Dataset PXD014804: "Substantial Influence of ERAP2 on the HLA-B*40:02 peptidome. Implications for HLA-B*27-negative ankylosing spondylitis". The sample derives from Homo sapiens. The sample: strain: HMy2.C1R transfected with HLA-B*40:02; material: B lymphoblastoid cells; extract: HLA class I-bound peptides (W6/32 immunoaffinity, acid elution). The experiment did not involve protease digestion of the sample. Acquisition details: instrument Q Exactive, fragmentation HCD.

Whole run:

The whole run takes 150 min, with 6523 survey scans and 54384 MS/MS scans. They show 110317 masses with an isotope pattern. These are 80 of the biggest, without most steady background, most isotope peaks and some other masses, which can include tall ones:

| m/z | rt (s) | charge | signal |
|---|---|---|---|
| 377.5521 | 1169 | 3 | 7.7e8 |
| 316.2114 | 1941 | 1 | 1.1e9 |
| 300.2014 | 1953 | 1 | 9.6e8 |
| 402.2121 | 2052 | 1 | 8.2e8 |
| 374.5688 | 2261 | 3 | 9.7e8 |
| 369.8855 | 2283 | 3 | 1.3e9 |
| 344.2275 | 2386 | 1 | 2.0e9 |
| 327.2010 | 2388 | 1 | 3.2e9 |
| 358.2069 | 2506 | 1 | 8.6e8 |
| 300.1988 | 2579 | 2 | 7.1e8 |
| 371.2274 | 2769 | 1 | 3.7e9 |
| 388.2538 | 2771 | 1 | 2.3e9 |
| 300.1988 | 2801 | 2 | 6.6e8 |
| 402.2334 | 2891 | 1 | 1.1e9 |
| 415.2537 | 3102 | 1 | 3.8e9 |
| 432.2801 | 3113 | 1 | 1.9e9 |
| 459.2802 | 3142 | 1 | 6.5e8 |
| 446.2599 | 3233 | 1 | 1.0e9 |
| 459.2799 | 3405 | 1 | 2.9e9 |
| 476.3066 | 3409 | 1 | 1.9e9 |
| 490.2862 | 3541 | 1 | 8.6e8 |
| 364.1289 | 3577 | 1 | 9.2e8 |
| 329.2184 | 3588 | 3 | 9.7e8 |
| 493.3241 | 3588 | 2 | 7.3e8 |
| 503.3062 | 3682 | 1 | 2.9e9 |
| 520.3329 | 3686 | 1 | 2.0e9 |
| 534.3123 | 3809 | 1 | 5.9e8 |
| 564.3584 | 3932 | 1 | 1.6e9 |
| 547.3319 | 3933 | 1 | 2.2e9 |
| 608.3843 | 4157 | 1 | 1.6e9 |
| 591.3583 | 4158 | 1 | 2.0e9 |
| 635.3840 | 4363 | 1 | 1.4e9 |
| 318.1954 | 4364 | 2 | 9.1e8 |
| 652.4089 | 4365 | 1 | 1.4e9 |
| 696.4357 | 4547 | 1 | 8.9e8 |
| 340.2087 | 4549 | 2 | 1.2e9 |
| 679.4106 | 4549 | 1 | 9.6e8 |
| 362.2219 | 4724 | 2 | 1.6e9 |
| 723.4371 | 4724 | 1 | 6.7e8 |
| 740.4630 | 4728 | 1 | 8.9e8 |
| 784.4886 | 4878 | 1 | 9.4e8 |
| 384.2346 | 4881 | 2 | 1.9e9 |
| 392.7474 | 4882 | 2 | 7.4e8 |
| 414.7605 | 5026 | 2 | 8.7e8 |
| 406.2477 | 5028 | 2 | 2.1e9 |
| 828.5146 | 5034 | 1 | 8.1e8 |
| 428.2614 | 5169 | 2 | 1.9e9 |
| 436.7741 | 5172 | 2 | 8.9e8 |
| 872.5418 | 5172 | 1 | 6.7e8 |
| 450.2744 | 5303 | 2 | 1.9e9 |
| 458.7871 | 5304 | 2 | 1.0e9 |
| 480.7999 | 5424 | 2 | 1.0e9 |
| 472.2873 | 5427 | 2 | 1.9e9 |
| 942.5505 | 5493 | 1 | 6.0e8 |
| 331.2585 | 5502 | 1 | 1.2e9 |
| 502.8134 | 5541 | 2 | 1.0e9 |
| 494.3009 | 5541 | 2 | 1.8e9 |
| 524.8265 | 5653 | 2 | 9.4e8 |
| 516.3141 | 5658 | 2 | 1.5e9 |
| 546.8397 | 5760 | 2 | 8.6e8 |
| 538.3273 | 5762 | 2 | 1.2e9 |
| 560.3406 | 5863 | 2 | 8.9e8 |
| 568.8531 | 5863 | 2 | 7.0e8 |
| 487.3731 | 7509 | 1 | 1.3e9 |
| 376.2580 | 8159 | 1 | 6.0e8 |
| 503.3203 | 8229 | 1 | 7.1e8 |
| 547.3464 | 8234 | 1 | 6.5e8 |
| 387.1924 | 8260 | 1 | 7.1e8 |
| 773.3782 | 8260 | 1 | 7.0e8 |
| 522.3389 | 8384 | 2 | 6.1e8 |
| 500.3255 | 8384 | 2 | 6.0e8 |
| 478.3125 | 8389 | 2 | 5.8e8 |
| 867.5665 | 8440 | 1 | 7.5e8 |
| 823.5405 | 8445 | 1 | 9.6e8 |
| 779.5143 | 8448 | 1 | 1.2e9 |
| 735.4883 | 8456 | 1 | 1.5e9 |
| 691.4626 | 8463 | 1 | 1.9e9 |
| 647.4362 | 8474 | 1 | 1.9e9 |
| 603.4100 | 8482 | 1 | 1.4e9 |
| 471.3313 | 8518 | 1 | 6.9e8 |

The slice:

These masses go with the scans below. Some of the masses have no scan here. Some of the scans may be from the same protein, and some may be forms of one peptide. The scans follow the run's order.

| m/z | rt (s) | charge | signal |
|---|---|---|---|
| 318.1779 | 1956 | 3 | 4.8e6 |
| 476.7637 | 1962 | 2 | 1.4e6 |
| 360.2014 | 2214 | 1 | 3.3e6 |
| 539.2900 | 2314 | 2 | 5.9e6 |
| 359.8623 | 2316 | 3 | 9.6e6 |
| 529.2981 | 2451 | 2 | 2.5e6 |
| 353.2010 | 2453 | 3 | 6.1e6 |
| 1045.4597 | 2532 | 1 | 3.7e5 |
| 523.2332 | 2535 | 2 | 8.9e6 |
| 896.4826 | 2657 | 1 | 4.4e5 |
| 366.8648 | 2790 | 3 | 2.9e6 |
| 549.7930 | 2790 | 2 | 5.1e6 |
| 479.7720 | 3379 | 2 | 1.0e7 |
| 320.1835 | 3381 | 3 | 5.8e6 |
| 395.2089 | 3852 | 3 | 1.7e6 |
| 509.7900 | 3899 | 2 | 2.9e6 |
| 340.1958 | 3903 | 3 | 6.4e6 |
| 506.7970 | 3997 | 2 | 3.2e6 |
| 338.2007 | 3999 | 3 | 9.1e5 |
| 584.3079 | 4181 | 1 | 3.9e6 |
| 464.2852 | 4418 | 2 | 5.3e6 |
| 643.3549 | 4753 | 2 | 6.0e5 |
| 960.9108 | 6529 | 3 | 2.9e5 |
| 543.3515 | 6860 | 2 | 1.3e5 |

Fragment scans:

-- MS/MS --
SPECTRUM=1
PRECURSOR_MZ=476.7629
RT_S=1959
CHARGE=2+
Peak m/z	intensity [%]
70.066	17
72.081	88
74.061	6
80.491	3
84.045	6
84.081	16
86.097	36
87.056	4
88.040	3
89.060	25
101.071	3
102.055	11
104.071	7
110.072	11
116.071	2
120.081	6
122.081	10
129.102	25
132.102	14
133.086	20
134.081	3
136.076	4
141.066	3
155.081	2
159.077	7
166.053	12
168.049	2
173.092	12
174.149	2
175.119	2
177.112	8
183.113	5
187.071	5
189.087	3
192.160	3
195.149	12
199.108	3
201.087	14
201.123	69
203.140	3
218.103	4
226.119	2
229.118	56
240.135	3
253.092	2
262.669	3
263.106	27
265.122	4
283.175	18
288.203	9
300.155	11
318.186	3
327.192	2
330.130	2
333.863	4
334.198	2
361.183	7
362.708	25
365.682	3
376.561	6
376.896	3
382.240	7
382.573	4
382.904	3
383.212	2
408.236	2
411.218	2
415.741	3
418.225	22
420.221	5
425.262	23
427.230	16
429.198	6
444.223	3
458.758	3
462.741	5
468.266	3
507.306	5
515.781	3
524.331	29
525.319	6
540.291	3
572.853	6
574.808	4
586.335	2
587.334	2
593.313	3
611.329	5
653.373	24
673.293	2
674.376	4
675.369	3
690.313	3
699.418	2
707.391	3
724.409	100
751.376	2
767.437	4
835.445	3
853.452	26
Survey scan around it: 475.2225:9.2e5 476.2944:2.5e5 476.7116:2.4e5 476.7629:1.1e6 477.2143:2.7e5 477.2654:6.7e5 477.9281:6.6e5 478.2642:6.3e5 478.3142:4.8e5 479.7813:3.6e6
Interpreted peaks: 72.08 (imm(V)); 84.05 (imm(E-H2O)); 86.10 (imm(L/I)); 102.06 (imm(E)); 110.07 (imm(H)); 132.10 (y1); 173.09 (internal EA-CO); 201.09 (internal EA); 201.12 (a2); 229.12 (b2); 262.67 (y4++); 288.20 (y2); 300.16 (b3); 318.19 (y5-H2O++); 327.19 (y5++); 330.13 (internal EAE); 362.71 (y6++); 408.24 (y3-NH3); 411.22 (b7++); 418.23 (y7-H2O++); 425.26 (y3); 427.23 (y7++); 429.20 (b4); 507.31 (y4-NH3); 524.33 (y4); 653.37 (y5); 724.41 (y6); 835.45 (y7-H2O); 853.45 (y7)
Hits:
1. VEAEVHRL: 99%
Protein: 5'-AMP-activated protein kinase subunit gamma-1 (PRKAG1, P54619)

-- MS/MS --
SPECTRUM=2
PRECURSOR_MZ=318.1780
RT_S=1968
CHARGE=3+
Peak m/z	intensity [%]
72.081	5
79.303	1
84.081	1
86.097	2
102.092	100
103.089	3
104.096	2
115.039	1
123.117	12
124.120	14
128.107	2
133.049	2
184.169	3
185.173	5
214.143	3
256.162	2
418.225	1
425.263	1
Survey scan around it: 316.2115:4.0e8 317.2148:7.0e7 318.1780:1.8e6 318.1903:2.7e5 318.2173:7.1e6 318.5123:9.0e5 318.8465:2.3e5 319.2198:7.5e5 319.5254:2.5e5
Interpreted peaks: 72.08 (imm(V)); 86.10 (imm(L/I)); 418.23 (y7-H2O++); 425.26 (y3)
Hits:
1. VEAEVHRL: 60%
Protein: 5'-AMP-activated protein kinase subunit gamma-1 (PRKAG1, P54619), if the peptide is right

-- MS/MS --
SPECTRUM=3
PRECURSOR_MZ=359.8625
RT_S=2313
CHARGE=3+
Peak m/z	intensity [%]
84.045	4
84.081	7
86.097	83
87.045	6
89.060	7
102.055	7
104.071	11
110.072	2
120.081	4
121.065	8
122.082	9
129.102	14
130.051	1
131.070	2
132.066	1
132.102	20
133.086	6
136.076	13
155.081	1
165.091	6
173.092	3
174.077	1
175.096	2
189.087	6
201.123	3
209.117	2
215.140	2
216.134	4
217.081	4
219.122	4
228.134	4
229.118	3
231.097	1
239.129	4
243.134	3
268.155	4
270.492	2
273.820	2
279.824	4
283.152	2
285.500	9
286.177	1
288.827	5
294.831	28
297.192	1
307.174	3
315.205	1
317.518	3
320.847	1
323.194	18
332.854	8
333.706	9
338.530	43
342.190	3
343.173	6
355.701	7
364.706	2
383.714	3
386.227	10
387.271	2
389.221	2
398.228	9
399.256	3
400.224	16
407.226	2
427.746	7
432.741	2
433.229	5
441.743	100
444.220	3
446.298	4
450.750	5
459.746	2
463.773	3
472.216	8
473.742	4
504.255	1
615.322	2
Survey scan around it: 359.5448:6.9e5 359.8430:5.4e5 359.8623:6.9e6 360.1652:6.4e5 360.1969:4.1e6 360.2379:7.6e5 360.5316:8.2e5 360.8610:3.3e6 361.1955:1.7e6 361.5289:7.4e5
Interpreted peaks: 84.05 (imm(E-H2O)); 84.08 (imm(K-NH3)); 86.10 (imm(L/I)); 102.06 (imm(E)); 132.10 (y1); 189.09 (a2); 215.14 (y2-CH4SO); 217.08 (b2); 286.18 (y3-CH4SO); 338.53 (parent-CH4SO+++); 355.70 (b6-H2O++); 364.71 (b6++); 400.22 (b7++); 473.74 (b8++); 615.32 (b5)
Hits:
1. SERNKLAM[Oxidation]L: 95%
Protein: eIF5-mimic protein 2 (BZW1, Q7L1Q6)

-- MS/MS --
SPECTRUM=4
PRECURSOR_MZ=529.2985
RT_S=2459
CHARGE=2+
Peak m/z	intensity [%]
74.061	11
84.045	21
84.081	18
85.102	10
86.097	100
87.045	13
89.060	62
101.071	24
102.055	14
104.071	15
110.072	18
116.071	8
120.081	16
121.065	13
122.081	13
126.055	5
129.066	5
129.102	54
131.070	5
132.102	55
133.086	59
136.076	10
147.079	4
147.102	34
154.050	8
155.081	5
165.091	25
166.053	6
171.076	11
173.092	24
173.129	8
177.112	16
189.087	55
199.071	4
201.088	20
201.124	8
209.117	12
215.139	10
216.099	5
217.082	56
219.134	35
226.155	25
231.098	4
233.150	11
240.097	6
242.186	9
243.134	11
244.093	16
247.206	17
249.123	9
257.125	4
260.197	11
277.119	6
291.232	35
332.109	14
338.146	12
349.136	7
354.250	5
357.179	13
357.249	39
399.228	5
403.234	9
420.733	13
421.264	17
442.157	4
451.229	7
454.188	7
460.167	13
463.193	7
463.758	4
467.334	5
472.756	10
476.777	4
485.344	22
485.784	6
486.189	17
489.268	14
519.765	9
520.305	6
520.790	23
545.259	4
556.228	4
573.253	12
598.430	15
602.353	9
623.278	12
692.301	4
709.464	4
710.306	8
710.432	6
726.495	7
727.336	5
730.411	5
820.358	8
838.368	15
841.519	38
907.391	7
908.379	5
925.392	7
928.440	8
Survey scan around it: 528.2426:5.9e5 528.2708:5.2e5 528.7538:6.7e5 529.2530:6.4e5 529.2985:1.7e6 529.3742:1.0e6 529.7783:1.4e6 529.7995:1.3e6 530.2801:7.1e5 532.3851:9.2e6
Interpreted peaks: 84.05 (imm(E-H2O)); 84.08 (imm(K-NH3)); 86.10 (imm(L/I)); 101.07 (imm(Q)); 102.06 (imm(E)); 132.10 (y1); 189.09 (a2); 199.07 (b2-H2O); 217.08 (b2); 242.19 (y2-H2O); 260.20 (y2); 332.11 (b3); 354.25 (internal KPK); 357.18 (internal DQL); 357.25 (y3); 421.26 (y7++); 442.16 (b4-H2O); 460.17 (b4); 463.76 (b8++); 467.33 (y4-H2O); 476.78 (y8-H2O++); 485.34 (y4); 485.78 (y8++); 520.79 (parent-NH3++); 545.26 (a5); 556.23 (b5-NH3); 573.25 (b5); 598.43 (y5); 709.46 (y6-NH3); 726.50 (y6); 841.52 (y7)
Hits:
1. SEDQLKPKL: 99%
Protein: E3 ubiquitin-protein ligase HERC2 (HERC2, O95714)

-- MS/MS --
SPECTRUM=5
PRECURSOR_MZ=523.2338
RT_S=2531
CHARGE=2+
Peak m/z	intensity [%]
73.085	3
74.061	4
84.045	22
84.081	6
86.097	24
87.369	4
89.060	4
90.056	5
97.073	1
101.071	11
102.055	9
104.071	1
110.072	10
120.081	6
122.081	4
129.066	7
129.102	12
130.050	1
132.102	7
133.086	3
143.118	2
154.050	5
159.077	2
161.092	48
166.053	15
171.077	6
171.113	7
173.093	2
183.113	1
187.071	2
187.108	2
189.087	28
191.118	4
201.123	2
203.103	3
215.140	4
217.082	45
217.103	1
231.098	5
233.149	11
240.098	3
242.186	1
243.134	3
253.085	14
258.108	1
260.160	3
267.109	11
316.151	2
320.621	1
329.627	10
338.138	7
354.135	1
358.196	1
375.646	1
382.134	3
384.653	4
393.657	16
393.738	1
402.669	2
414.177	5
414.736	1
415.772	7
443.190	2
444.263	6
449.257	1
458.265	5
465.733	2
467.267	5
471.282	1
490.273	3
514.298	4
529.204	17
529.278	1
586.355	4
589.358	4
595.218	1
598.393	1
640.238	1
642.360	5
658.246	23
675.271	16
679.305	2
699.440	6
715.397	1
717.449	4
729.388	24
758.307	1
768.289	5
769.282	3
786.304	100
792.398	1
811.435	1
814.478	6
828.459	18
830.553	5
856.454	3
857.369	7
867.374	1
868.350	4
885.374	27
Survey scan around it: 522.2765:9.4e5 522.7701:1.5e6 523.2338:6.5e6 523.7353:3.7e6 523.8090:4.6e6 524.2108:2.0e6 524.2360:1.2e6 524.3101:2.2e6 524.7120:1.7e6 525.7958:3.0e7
Interpreted peaks: 84.05 (imm(E-H2O)); 90.06 (y1); 101.07 (imm(Q)); 102.06 (imm(E)); 110.07 (imm(H)); 120.08 (imm(F)); 161.09 (y2); 260.16 (y3); 267.11 (b2); 320.62 (b5-H2O++); 329.63 (b5++); 384.65 (b6-H2O++); 393.66 (b6++); 414.18 (b3); 443.19 (b7++); 529.20 (b4); 640.24 (b5-H2O); 658.25 (b5); 758.31 (a6); 768.29 (b6-H2O); 769.28 (b6-NH3); 786.30 (b6); 868.35 (b7-NH3); 885.37 (b7)
Hits:
1. HEFDEQVAA: 99%
Protein: E3 ubiquitin-protein ligase HERC2 (HERC2, O95714)

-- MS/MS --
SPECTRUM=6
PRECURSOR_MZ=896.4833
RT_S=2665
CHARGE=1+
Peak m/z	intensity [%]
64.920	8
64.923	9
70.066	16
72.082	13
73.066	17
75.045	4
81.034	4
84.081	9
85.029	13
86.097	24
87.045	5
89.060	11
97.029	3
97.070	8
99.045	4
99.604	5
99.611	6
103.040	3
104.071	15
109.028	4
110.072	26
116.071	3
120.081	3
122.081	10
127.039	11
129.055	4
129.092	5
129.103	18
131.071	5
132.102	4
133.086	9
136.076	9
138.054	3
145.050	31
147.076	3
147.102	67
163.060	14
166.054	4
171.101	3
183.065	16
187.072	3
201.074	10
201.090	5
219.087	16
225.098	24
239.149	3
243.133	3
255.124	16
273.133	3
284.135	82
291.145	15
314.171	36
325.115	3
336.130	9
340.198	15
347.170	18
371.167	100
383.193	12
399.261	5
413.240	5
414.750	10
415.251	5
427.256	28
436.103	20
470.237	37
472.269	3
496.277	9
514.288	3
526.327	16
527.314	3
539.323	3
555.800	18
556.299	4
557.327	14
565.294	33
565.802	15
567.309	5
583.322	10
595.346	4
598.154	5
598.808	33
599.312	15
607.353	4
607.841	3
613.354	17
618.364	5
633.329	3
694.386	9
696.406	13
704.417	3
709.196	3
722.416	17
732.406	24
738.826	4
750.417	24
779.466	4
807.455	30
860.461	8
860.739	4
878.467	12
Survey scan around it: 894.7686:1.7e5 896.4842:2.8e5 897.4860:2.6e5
Interpreted peaks: 72.08 (imm(V)); 86.10 (imm(L/I)); 110.07 (imm(H)); 147.08 (y2); 201.09 (b2); 284.14 (y3); 314.17 (b3); 371.17 (y4); 399.26 (a4); 427.26 (b4); 470.24 (y5); 526.33 (b5); 583.32 (y6); 595.35 (b6-H2O); 613.35 (b6); 696.41 (y7); 722.42 (a7); 732.41 (b7-H2O); 750.42 (b7); 878.47 (parent-H2O)
Hits:
1. AELLVSHGA: 99%
Protein: Protein phosphatase 1 regulatory inhibitor subunit 16B (PPP1R16B, Q96T49)

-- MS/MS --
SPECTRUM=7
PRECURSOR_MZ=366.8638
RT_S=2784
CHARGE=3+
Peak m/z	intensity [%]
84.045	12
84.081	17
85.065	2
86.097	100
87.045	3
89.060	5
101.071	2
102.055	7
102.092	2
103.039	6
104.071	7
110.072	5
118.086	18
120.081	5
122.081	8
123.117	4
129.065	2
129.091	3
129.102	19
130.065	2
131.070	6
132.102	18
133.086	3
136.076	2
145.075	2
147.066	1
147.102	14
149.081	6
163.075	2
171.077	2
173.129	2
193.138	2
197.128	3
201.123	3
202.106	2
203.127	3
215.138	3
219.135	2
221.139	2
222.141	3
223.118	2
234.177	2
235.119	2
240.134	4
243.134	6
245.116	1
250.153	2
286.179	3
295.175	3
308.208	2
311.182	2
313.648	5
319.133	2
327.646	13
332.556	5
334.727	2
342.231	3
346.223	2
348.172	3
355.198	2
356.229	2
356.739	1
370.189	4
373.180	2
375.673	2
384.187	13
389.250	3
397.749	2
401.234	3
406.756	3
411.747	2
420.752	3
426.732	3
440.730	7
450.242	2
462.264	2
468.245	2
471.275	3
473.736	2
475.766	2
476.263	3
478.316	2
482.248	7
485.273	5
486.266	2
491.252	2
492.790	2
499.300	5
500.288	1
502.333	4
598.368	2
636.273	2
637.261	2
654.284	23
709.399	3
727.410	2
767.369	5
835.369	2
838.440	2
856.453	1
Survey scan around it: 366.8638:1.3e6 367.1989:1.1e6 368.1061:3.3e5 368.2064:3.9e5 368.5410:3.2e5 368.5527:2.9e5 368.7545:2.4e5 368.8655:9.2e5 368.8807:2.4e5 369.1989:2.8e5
Interpreted peaks: 84.05 (imm(E-H2O)); 84.08 (imm(K-NH3)); 86.10 (imm(L/I)); 102.06 (imm(E)); 110.07 (imm(H)); 118.09 (y1); 197.13 (internal LT-H2O); 201.12 (y2-H2O); 215.14 (internal LT); 219.14 (y2); 240.13 (b2-H2O); 319.13 (b6-NH3++); 327.65 (b6++); 375.67 (b7-NH3++); 384.19 (b7++); 440.73 (b8++); 482.25 (b9-H2O++); 491.25 (b9++); 636.27 (b6-H2O); 637.26 (b6-NH3); 654.28 (b6); 767.37 (b7)
Hits:
1. KEDGSHILTV: 90%
Protein: DmX-like protein 2 (DMXL2, Q8TDJ6)

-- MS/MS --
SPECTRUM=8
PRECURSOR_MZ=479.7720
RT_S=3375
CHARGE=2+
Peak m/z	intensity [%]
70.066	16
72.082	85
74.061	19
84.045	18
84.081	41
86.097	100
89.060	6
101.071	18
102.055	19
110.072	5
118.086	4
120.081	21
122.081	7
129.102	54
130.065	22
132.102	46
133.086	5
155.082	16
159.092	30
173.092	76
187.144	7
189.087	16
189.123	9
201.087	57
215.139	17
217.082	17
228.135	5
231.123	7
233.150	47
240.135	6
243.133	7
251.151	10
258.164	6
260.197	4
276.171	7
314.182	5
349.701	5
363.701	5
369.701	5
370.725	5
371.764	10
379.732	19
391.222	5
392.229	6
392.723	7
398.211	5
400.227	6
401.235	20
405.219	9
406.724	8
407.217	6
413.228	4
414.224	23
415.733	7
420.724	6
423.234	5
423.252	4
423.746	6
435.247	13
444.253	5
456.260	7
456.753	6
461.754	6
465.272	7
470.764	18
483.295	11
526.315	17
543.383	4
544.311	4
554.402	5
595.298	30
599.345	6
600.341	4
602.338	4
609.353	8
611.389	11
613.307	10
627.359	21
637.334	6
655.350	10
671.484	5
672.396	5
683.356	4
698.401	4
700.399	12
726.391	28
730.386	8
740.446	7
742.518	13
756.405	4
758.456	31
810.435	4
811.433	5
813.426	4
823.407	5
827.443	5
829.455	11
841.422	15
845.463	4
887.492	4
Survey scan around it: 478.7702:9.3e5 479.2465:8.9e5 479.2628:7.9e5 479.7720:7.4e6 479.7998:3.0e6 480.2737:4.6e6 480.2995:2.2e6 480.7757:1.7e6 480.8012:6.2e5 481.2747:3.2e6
Interpreted peaks: 74.06 (imm(T)); 84.05 (imm(E-H2O)); 84.08 (imm(K-NH3)); 86.10 (imm(L/I)); 102.06 (imm(E)); 110.07 (imm(H)); 120.08 (imm(F)); 132.10 (y1); 173.09 (a2); 201.09 (b2); 215.14 (y2-H2O); 233.15 (y2); 251.15 (internal HL); 276.17 (internal FK); 363.70 (b6++); 370.73 (y6-H2O++); 379.73 (y6++); 405.22 (b7-H2O++); 413.23 (internal FKH); 414.22 (b7++); 435.25 (y7-H2O++); 444.25 (y7++); 470.76 (parent-H2O++); 483.30 (y4); 526.32 (internal FKHL); 595.30 (b5-H2O); 611.39 (y5); 613.31 (b5); 698.40 (a6); 726.39 (b6); 740.45 (y6-H2O); 758.46 (y6); 827.44 (b7); 887.49 (y7)
Hits:
1. AEFKHLTL: 99%
Protein: Signal transducer and activator of transcription 3 (STAT3, P40763)
Another precursor seems to contribute: SEAKKLLGL (2+), giving 189.12 (y2); 217.08 (b2); 543.38 (y5); 544.31 (b5); 671.48 (y6); 742.52 (y7)

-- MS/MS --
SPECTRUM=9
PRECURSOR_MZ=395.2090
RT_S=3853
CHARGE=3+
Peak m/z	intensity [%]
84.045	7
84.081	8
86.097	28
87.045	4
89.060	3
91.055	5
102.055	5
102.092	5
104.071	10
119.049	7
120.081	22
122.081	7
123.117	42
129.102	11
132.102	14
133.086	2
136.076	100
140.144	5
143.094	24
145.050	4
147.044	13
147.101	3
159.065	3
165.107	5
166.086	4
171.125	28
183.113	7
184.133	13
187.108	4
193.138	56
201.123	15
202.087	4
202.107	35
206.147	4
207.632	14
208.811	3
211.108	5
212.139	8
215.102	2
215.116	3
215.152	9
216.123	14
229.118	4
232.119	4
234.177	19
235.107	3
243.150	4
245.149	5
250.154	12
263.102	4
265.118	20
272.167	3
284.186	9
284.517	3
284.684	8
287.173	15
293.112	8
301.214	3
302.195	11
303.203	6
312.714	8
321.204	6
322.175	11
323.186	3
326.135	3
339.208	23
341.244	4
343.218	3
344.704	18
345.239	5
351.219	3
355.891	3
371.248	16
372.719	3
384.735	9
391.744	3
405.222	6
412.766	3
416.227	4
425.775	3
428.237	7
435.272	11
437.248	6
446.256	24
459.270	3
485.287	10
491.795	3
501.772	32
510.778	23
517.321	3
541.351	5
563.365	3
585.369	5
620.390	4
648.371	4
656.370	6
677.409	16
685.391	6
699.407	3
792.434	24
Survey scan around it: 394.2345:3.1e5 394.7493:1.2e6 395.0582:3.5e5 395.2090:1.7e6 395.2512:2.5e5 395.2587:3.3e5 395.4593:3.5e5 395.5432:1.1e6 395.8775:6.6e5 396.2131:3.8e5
Interpreted peaks: 84.05 (imm(E-H2O)); 84.08 (imm(K-NH3)); 86.10 (imm(L/I)); 102.06 (imm(E)); 120.08 (imm(F)); 136.08 (imm(Y)); 166.09 (y1); 265.12 (a2); 293.11 (b2); 339.21 (y6++); 435.27 (y3); 437.25 (y8-H2O++); 446.26 (y8++); 501.77 (y9-H2O++); 510.78 (y9++); 563.37 (y4); 620.39 (y5); 677.41 (y6); 792.43 (y7)
Hits:
1. YEVDGGKLRF: 99%
Protein: DmX-like protein 2 (DMXL2, Q8TDJ6)

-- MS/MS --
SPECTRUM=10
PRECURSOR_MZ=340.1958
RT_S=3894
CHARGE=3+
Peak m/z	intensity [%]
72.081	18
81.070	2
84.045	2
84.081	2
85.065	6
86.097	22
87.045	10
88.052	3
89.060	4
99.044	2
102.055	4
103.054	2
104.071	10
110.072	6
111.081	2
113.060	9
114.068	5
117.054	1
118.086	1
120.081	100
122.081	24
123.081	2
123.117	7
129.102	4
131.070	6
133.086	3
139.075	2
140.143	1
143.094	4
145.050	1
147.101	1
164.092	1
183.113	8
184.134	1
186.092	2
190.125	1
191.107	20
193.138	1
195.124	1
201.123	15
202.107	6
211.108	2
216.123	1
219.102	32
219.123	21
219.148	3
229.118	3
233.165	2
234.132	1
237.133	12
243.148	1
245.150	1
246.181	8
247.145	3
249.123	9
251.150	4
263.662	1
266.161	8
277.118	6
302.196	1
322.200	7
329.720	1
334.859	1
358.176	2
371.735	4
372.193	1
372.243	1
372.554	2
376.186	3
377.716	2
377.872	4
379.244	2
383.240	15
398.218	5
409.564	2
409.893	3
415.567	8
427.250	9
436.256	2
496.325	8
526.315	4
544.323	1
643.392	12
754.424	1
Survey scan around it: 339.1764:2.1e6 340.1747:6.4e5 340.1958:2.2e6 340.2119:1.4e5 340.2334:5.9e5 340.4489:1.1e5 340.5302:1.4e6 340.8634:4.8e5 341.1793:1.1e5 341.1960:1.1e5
Interpreted peaks: 72.08 (imm(V)); 84.05 (imm(E-H2O)); 84.08 (imm(K-NH3)); 86.10 (imm(L/I)); 102.06 (imm(E)); 110.07 (imm(H)); 118.09 (y1); 120.08 (imm(F)); 201.12 (internal EV-CO); 211.11 (internal EV-H2O); 219.15 (internal VF-CO); 229.12 (internal EV); 246.18 (y2); 247.15 (internal VF); 249.12 (a2); 251.15 (internal IH); 266.16 (internal HK); 277.12 (b2); 322.20 (y5++); 358.18 (b3-H2O); 371.74 (y6++); 376.19 (b3); 379.24 (internal IHK); 383.24 (y3); 398.22 (internal FIH); 427.25 (y7-H2O++); 436.26 (y7++); 496.33 (y4); 526.32 (internal FIHK); 643.39 (y5)
Hits:
1. FEVFIHKV: 99%
Protein: Ras-related GTP-binding protein C (RRAGC, Q9HB90) (or a close relative)

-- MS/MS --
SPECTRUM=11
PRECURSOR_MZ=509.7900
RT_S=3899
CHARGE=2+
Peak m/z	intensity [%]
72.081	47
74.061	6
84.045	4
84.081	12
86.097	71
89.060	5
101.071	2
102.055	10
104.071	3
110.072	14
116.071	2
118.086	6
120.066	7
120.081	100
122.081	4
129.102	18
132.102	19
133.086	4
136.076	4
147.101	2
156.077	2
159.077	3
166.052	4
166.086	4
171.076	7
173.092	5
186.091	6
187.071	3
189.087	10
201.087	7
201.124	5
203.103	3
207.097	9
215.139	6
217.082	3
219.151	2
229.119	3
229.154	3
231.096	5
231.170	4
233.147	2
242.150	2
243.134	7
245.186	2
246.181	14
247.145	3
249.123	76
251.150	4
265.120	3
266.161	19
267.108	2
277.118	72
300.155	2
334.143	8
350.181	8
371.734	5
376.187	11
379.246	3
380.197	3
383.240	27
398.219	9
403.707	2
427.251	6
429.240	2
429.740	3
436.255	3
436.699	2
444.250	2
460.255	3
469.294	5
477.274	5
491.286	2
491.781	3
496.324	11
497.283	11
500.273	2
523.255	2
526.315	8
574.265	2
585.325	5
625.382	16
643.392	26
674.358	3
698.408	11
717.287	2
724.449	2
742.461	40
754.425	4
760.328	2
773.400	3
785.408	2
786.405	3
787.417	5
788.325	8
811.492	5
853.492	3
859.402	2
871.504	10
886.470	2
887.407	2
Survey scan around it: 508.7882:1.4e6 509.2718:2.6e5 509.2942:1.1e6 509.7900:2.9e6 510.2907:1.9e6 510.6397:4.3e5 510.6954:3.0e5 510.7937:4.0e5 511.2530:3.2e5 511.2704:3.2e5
Same neutral mass as scan 10, at another charge and at about the same time. The peaks in common include that scan's b3, y1, y2, y3, y4, y5, y6++ and y7++.
Interpreted peaks: 72.08 (imm(V)); 84.05 (imm(E-H2O)); 84.08 (imm(K-NH3)); 86.10 (imm(L/I)); 102.06 (imm(E)); 110.07 (imm(H)); 118.09 (y1); 120.08 (imm(F)); 201.12 (internal EV-CO); 219.15 (internal VF-CO); 229.12 (internal EV); 229.15 (y2-NH3); 246.18 (y2); 247.15 (internal VF); 249.12 (a2); 251.15 (internal IH); 266.16 (internal HK); 277.12 (b2); 371.73 (y6++); 376.19 (b3); 379.25 (internal IHK); 383.24 (y3); 398.22 (internal FIH); 427.25 (y7-H2O++); 436.26 (y7++); 496.32 (y4); 497.28 (internal VFIH); 523.26 (b4); 526.32 (internal FIHK); 643.39 (y5); 742.46 (y6); 773.40 (b6); 853.49 (y7-H2O); 871.50 (y7)
Hits:
1. FEVFIHKV: 99%
Protein: Ras-related GTP-binding protein C (RRAGC, Q9HB90) (or a close relative)

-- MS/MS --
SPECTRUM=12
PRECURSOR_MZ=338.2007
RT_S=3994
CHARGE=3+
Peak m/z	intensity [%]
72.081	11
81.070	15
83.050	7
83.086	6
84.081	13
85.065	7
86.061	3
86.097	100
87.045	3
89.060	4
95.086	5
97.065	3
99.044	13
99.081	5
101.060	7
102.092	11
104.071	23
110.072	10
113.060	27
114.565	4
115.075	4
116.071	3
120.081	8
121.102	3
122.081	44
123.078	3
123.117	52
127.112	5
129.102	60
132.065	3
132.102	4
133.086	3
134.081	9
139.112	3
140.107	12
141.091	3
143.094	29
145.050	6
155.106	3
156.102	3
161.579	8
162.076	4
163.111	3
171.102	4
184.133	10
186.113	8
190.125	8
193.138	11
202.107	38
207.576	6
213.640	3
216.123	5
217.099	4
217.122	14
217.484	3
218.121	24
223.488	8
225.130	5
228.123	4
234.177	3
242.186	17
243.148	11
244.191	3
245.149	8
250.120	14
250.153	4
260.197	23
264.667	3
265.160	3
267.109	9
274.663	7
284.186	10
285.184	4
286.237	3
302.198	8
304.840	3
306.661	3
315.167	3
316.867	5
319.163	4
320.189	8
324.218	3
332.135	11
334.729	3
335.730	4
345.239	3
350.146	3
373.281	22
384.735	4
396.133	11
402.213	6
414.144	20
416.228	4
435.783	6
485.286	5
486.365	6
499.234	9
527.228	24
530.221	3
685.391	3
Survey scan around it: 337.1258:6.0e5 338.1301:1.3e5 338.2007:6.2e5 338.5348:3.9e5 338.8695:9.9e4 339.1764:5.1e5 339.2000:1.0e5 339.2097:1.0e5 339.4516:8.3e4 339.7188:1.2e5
Interpreted peaks: 84.08 (imm(K-NH3)); 86.10 (imm(L/I)); 110.07 (imm(H)); 132.10 (y1); 207.58 (b3++); 242.19 (y2-H2O); 260.20 (y2); 267.11 (b2); 316.87 (parent-CH4SO+++); 350.15 (b3-CH4SO); 373.28 (y3); 396.13 (b3-H2O); 414.14 (b3); 486.37 (y4); 499.23 (a4); 527.23 (b4)
Hits:
1. HEM[Oxidation]IILKL: 99%
Protein: E3 ubiquitin-protein ligase RNF213 (RNF213, Q63HN8)

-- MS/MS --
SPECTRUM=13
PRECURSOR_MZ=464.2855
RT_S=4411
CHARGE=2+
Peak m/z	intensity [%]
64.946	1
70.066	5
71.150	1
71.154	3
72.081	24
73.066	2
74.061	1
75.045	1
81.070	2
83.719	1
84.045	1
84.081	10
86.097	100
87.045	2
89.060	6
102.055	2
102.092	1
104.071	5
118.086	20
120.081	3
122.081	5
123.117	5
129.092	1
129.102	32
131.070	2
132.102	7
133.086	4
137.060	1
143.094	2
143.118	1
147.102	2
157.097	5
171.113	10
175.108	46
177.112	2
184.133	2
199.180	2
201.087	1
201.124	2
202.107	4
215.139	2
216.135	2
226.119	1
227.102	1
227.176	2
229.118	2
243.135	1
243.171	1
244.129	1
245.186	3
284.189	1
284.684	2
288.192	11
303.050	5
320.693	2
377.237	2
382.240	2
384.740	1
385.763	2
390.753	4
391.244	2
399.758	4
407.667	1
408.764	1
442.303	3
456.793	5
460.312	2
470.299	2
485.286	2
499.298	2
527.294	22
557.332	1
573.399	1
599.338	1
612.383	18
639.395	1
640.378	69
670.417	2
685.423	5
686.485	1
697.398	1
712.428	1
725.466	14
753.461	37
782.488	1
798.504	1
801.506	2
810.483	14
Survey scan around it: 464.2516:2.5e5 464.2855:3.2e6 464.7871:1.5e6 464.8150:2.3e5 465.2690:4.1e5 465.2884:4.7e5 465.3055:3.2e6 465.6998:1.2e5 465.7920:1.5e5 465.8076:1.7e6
Interpreted peaks: 72.08 (imm(V)); 84.05 (imm(E-H2O)); 86.10 (imm(L/I)); 102.06 (imm(E)); 118.09 (y1); 143.12 (internal IG-CO); 157.10 (y2-H2O); 171.11 (internal IG); 175.11 (y2); 199.18 (internal II-CO); 215.14 (a2); 227.18 (internal II); 243.14 (b2); 288.19 (y3); 320.69 (b5++); 377.24 (b6++); 499.30 (a4); 527.29 (b4); 612.38 (a5); 640.38 (b5); 725.47 (a6); 753.46 (b6); 782.49 (a7); 810.48 (b7)
Hits:
1. LEQRIIGV: 90%
Protein: ATP-dependent RNA helicase DHX29 (DHX29, Q7Z478)

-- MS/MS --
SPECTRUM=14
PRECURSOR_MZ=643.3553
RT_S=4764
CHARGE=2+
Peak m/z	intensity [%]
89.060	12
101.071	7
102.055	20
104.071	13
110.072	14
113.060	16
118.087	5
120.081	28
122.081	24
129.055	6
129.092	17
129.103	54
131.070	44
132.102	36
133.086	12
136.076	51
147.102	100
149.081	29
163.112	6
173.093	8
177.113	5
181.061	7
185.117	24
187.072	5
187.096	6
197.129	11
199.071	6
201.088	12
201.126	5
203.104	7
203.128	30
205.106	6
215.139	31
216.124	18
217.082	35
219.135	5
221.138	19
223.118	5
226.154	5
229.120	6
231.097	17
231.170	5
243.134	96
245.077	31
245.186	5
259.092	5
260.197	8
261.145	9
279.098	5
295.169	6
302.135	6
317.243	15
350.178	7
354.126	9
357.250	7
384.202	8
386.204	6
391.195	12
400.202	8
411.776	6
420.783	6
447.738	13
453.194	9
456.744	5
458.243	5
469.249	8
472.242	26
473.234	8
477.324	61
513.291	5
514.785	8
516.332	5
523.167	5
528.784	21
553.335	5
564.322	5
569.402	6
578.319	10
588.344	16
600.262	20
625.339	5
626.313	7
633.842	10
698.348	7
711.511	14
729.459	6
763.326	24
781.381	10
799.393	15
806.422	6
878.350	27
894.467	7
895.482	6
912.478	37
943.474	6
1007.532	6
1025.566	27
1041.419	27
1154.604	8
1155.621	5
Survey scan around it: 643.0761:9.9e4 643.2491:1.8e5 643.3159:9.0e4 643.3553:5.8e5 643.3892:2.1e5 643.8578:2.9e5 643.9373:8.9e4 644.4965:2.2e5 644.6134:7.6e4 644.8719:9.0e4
Interpreted peaks: 101.07 (imm(Q)); 102.06 (imm(E)); 132.10 (y1); 243.13 (y2-H2O); 261.15 (y2); 386.20 (b3); 391.20 (b7-H2O++); 400.20 (b7++); 447.74 (b8-H2O++); 456.74 (b8++); 473.23 (b4); 513.29 (b9++); 553.34 (internal PQTLL); 698.35 (b6); 781.38 (b7-H2O); 799.39 (b7); 894.47 (b8-H2O); 912.48 (b8); 1025.57 (b9); 1154.60 (b10)
Hits:
1. KEQSPQTLLEL: 99%
Protein: Protein phosphatase 1 regulatory inhibitor subunit 16B (PPP1R16B, Q96T49)

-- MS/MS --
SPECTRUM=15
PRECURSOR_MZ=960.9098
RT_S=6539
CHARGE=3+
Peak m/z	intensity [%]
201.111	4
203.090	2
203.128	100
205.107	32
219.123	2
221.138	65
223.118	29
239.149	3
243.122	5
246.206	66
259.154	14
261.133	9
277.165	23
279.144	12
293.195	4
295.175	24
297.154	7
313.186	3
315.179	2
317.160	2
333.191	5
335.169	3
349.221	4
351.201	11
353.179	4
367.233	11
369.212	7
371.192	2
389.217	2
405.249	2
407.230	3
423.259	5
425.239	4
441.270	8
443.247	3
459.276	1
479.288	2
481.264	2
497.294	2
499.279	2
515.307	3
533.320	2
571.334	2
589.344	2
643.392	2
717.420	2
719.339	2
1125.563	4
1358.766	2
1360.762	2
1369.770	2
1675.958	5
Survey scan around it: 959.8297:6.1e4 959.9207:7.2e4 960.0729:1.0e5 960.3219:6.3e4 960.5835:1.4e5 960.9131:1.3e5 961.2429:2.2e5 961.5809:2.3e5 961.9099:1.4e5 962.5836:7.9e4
Interpreted peaks: -
Hits: no peptide assigned

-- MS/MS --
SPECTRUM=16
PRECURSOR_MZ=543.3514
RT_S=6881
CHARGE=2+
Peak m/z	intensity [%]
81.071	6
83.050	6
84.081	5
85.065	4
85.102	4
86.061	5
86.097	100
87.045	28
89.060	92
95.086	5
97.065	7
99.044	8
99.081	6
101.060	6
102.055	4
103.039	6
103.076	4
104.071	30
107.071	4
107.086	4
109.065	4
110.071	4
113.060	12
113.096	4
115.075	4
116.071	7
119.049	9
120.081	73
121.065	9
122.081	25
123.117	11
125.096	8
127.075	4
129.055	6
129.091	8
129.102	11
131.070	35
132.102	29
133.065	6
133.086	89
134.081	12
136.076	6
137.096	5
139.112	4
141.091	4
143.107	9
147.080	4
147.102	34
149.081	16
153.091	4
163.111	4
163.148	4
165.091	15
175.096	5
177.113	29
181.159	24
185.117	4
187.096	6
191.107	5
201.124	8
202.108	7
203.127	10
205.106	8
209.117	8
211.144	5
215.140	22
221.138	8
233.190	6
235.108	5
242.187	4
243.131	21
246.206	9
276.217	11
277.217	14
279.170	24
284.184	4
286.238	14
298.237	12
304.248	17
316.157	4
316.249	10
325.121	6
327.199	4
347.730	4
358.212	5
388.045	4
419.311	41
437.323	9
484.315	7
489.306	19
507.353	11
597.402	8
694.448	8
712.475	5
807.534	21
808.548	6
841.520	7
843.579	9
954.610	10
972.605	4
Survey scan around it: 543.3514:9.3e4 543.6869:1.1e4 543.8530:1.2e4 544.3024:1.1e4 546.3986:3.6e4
Interpreted peaks: 84.08 (imm(K-NH3)); 86.10 (imm(L/I)); 102.06 (imm(E)); 120.08 (imm(F)); 132.10 (y1); 215.14 (a2); 243.13 (b2); 279.17 (y2); 347.73 (b6++); 358.21 (internal PLF); 484.32 (b4); 489.31 (y4); 597.40 (b5); 694.45 (b6); 807.53 (b7); 843.58 (y7); 954.61 (b8); 972.61 (y8)
Hits:
1. IELKIPLFL: 99%
Protein: E3 ubiquitin-protein ligase RNF213 (RNF213, Q63HN8)

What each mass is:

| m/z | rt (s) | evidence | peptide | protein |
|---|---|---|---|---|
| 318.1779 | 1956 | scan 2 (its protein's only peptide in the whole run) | VEAEVHRL (uncertain) | PRKAG1, if the peptide is right (rests on one peptide) |
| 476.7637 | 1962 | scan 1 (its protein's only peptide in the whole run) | VEAEVHRL | PRKAG1 (rests on one peptide) |
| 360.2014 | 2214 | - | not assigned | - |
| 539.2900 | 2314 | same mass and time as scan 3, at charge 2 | SERNKLAM[Oxidation]L | BZW1 |
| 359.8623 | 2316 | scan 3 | SERNKLAM[Oxidation]L | BZW1 |
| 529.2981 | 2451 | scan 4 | SEDQLKPKL | HERC2 |
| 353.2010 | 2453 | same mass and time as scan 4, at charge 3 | SEDQLKPKL | HERC2 |
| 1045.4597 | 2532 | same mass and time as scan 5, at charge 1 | HEFDEQVAA | HERC2 |
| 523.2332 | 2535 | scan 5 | HEFDEQVAA | HERC2 |
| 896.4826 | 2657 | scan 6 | AELLVSHGA | PPP1R16B |
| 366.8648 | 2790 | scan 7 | KEDGSHILTV | DMXL2 |
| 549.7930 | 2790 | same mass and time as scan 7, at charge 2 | KEDGSHILTV | DMXL2 |
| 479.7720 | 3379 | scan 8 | AEFKHLTL | STAT3 |
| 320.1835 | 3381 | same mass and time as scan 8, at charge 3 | AEFKHLTL | STAT3 |
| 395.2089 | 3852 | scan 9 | YEVDGGKLRF | DMXL2 |
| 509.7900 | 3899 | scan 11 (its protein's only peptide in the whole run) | FEVFIHKV | RRAGC (or a close relative) (rests on one peptide) |
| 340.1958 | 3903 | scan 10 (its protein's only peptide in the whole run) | FEVFIHKV | RRAGC (or a close relative) (rests on one peptide) |
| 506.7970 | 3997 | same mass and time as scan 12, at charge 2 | HEM[Oxidation]IILKL | RNF213 |
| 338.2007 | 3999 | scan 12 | HEM[Oxidation]IILKL | RNF213 |
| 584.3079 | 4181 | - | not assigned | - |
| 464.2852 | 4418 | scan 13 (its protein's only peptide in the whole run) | LEQRIIGV | DHX29 (rests on one peptide) |
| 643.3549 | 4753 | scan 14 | KEQSPQTLLEL | PPP1R16B |
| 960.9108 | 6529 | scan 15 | not assigned | - |
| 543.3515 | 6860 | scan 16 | IELKIPLFL | RNF213 |

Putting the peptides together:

- Scans 4 and 5: 2 peptides of E3 ubiquitin-protein ligase HERC2 (HERC2, O95714). These scans cover residues 4128-4136 and 4640-4648 of its 4834 residues.
- Scans 6 and 14: 2 peptides of Protein phosphatase 1 regulatory inhibitor subunit 16B (PPP1R16B, Q96T49). These scans cover residues 278-286 and 473-483 of its 567 residues.
- Scans 7 and 9: 2 peptides of DmX-like protein 2 (DMXL2, Q8TDJ6). These scans cover residues 1176-1185 and 2062-2071 of its 3036 residues.
- Scans 12 and 16: 2 peptides of E3 ubiquitin-protein ligase RNF213 (RNF213, Q63HN8). These scans cover residues 2759-2767 and 5134-5141 of its 5207 residues.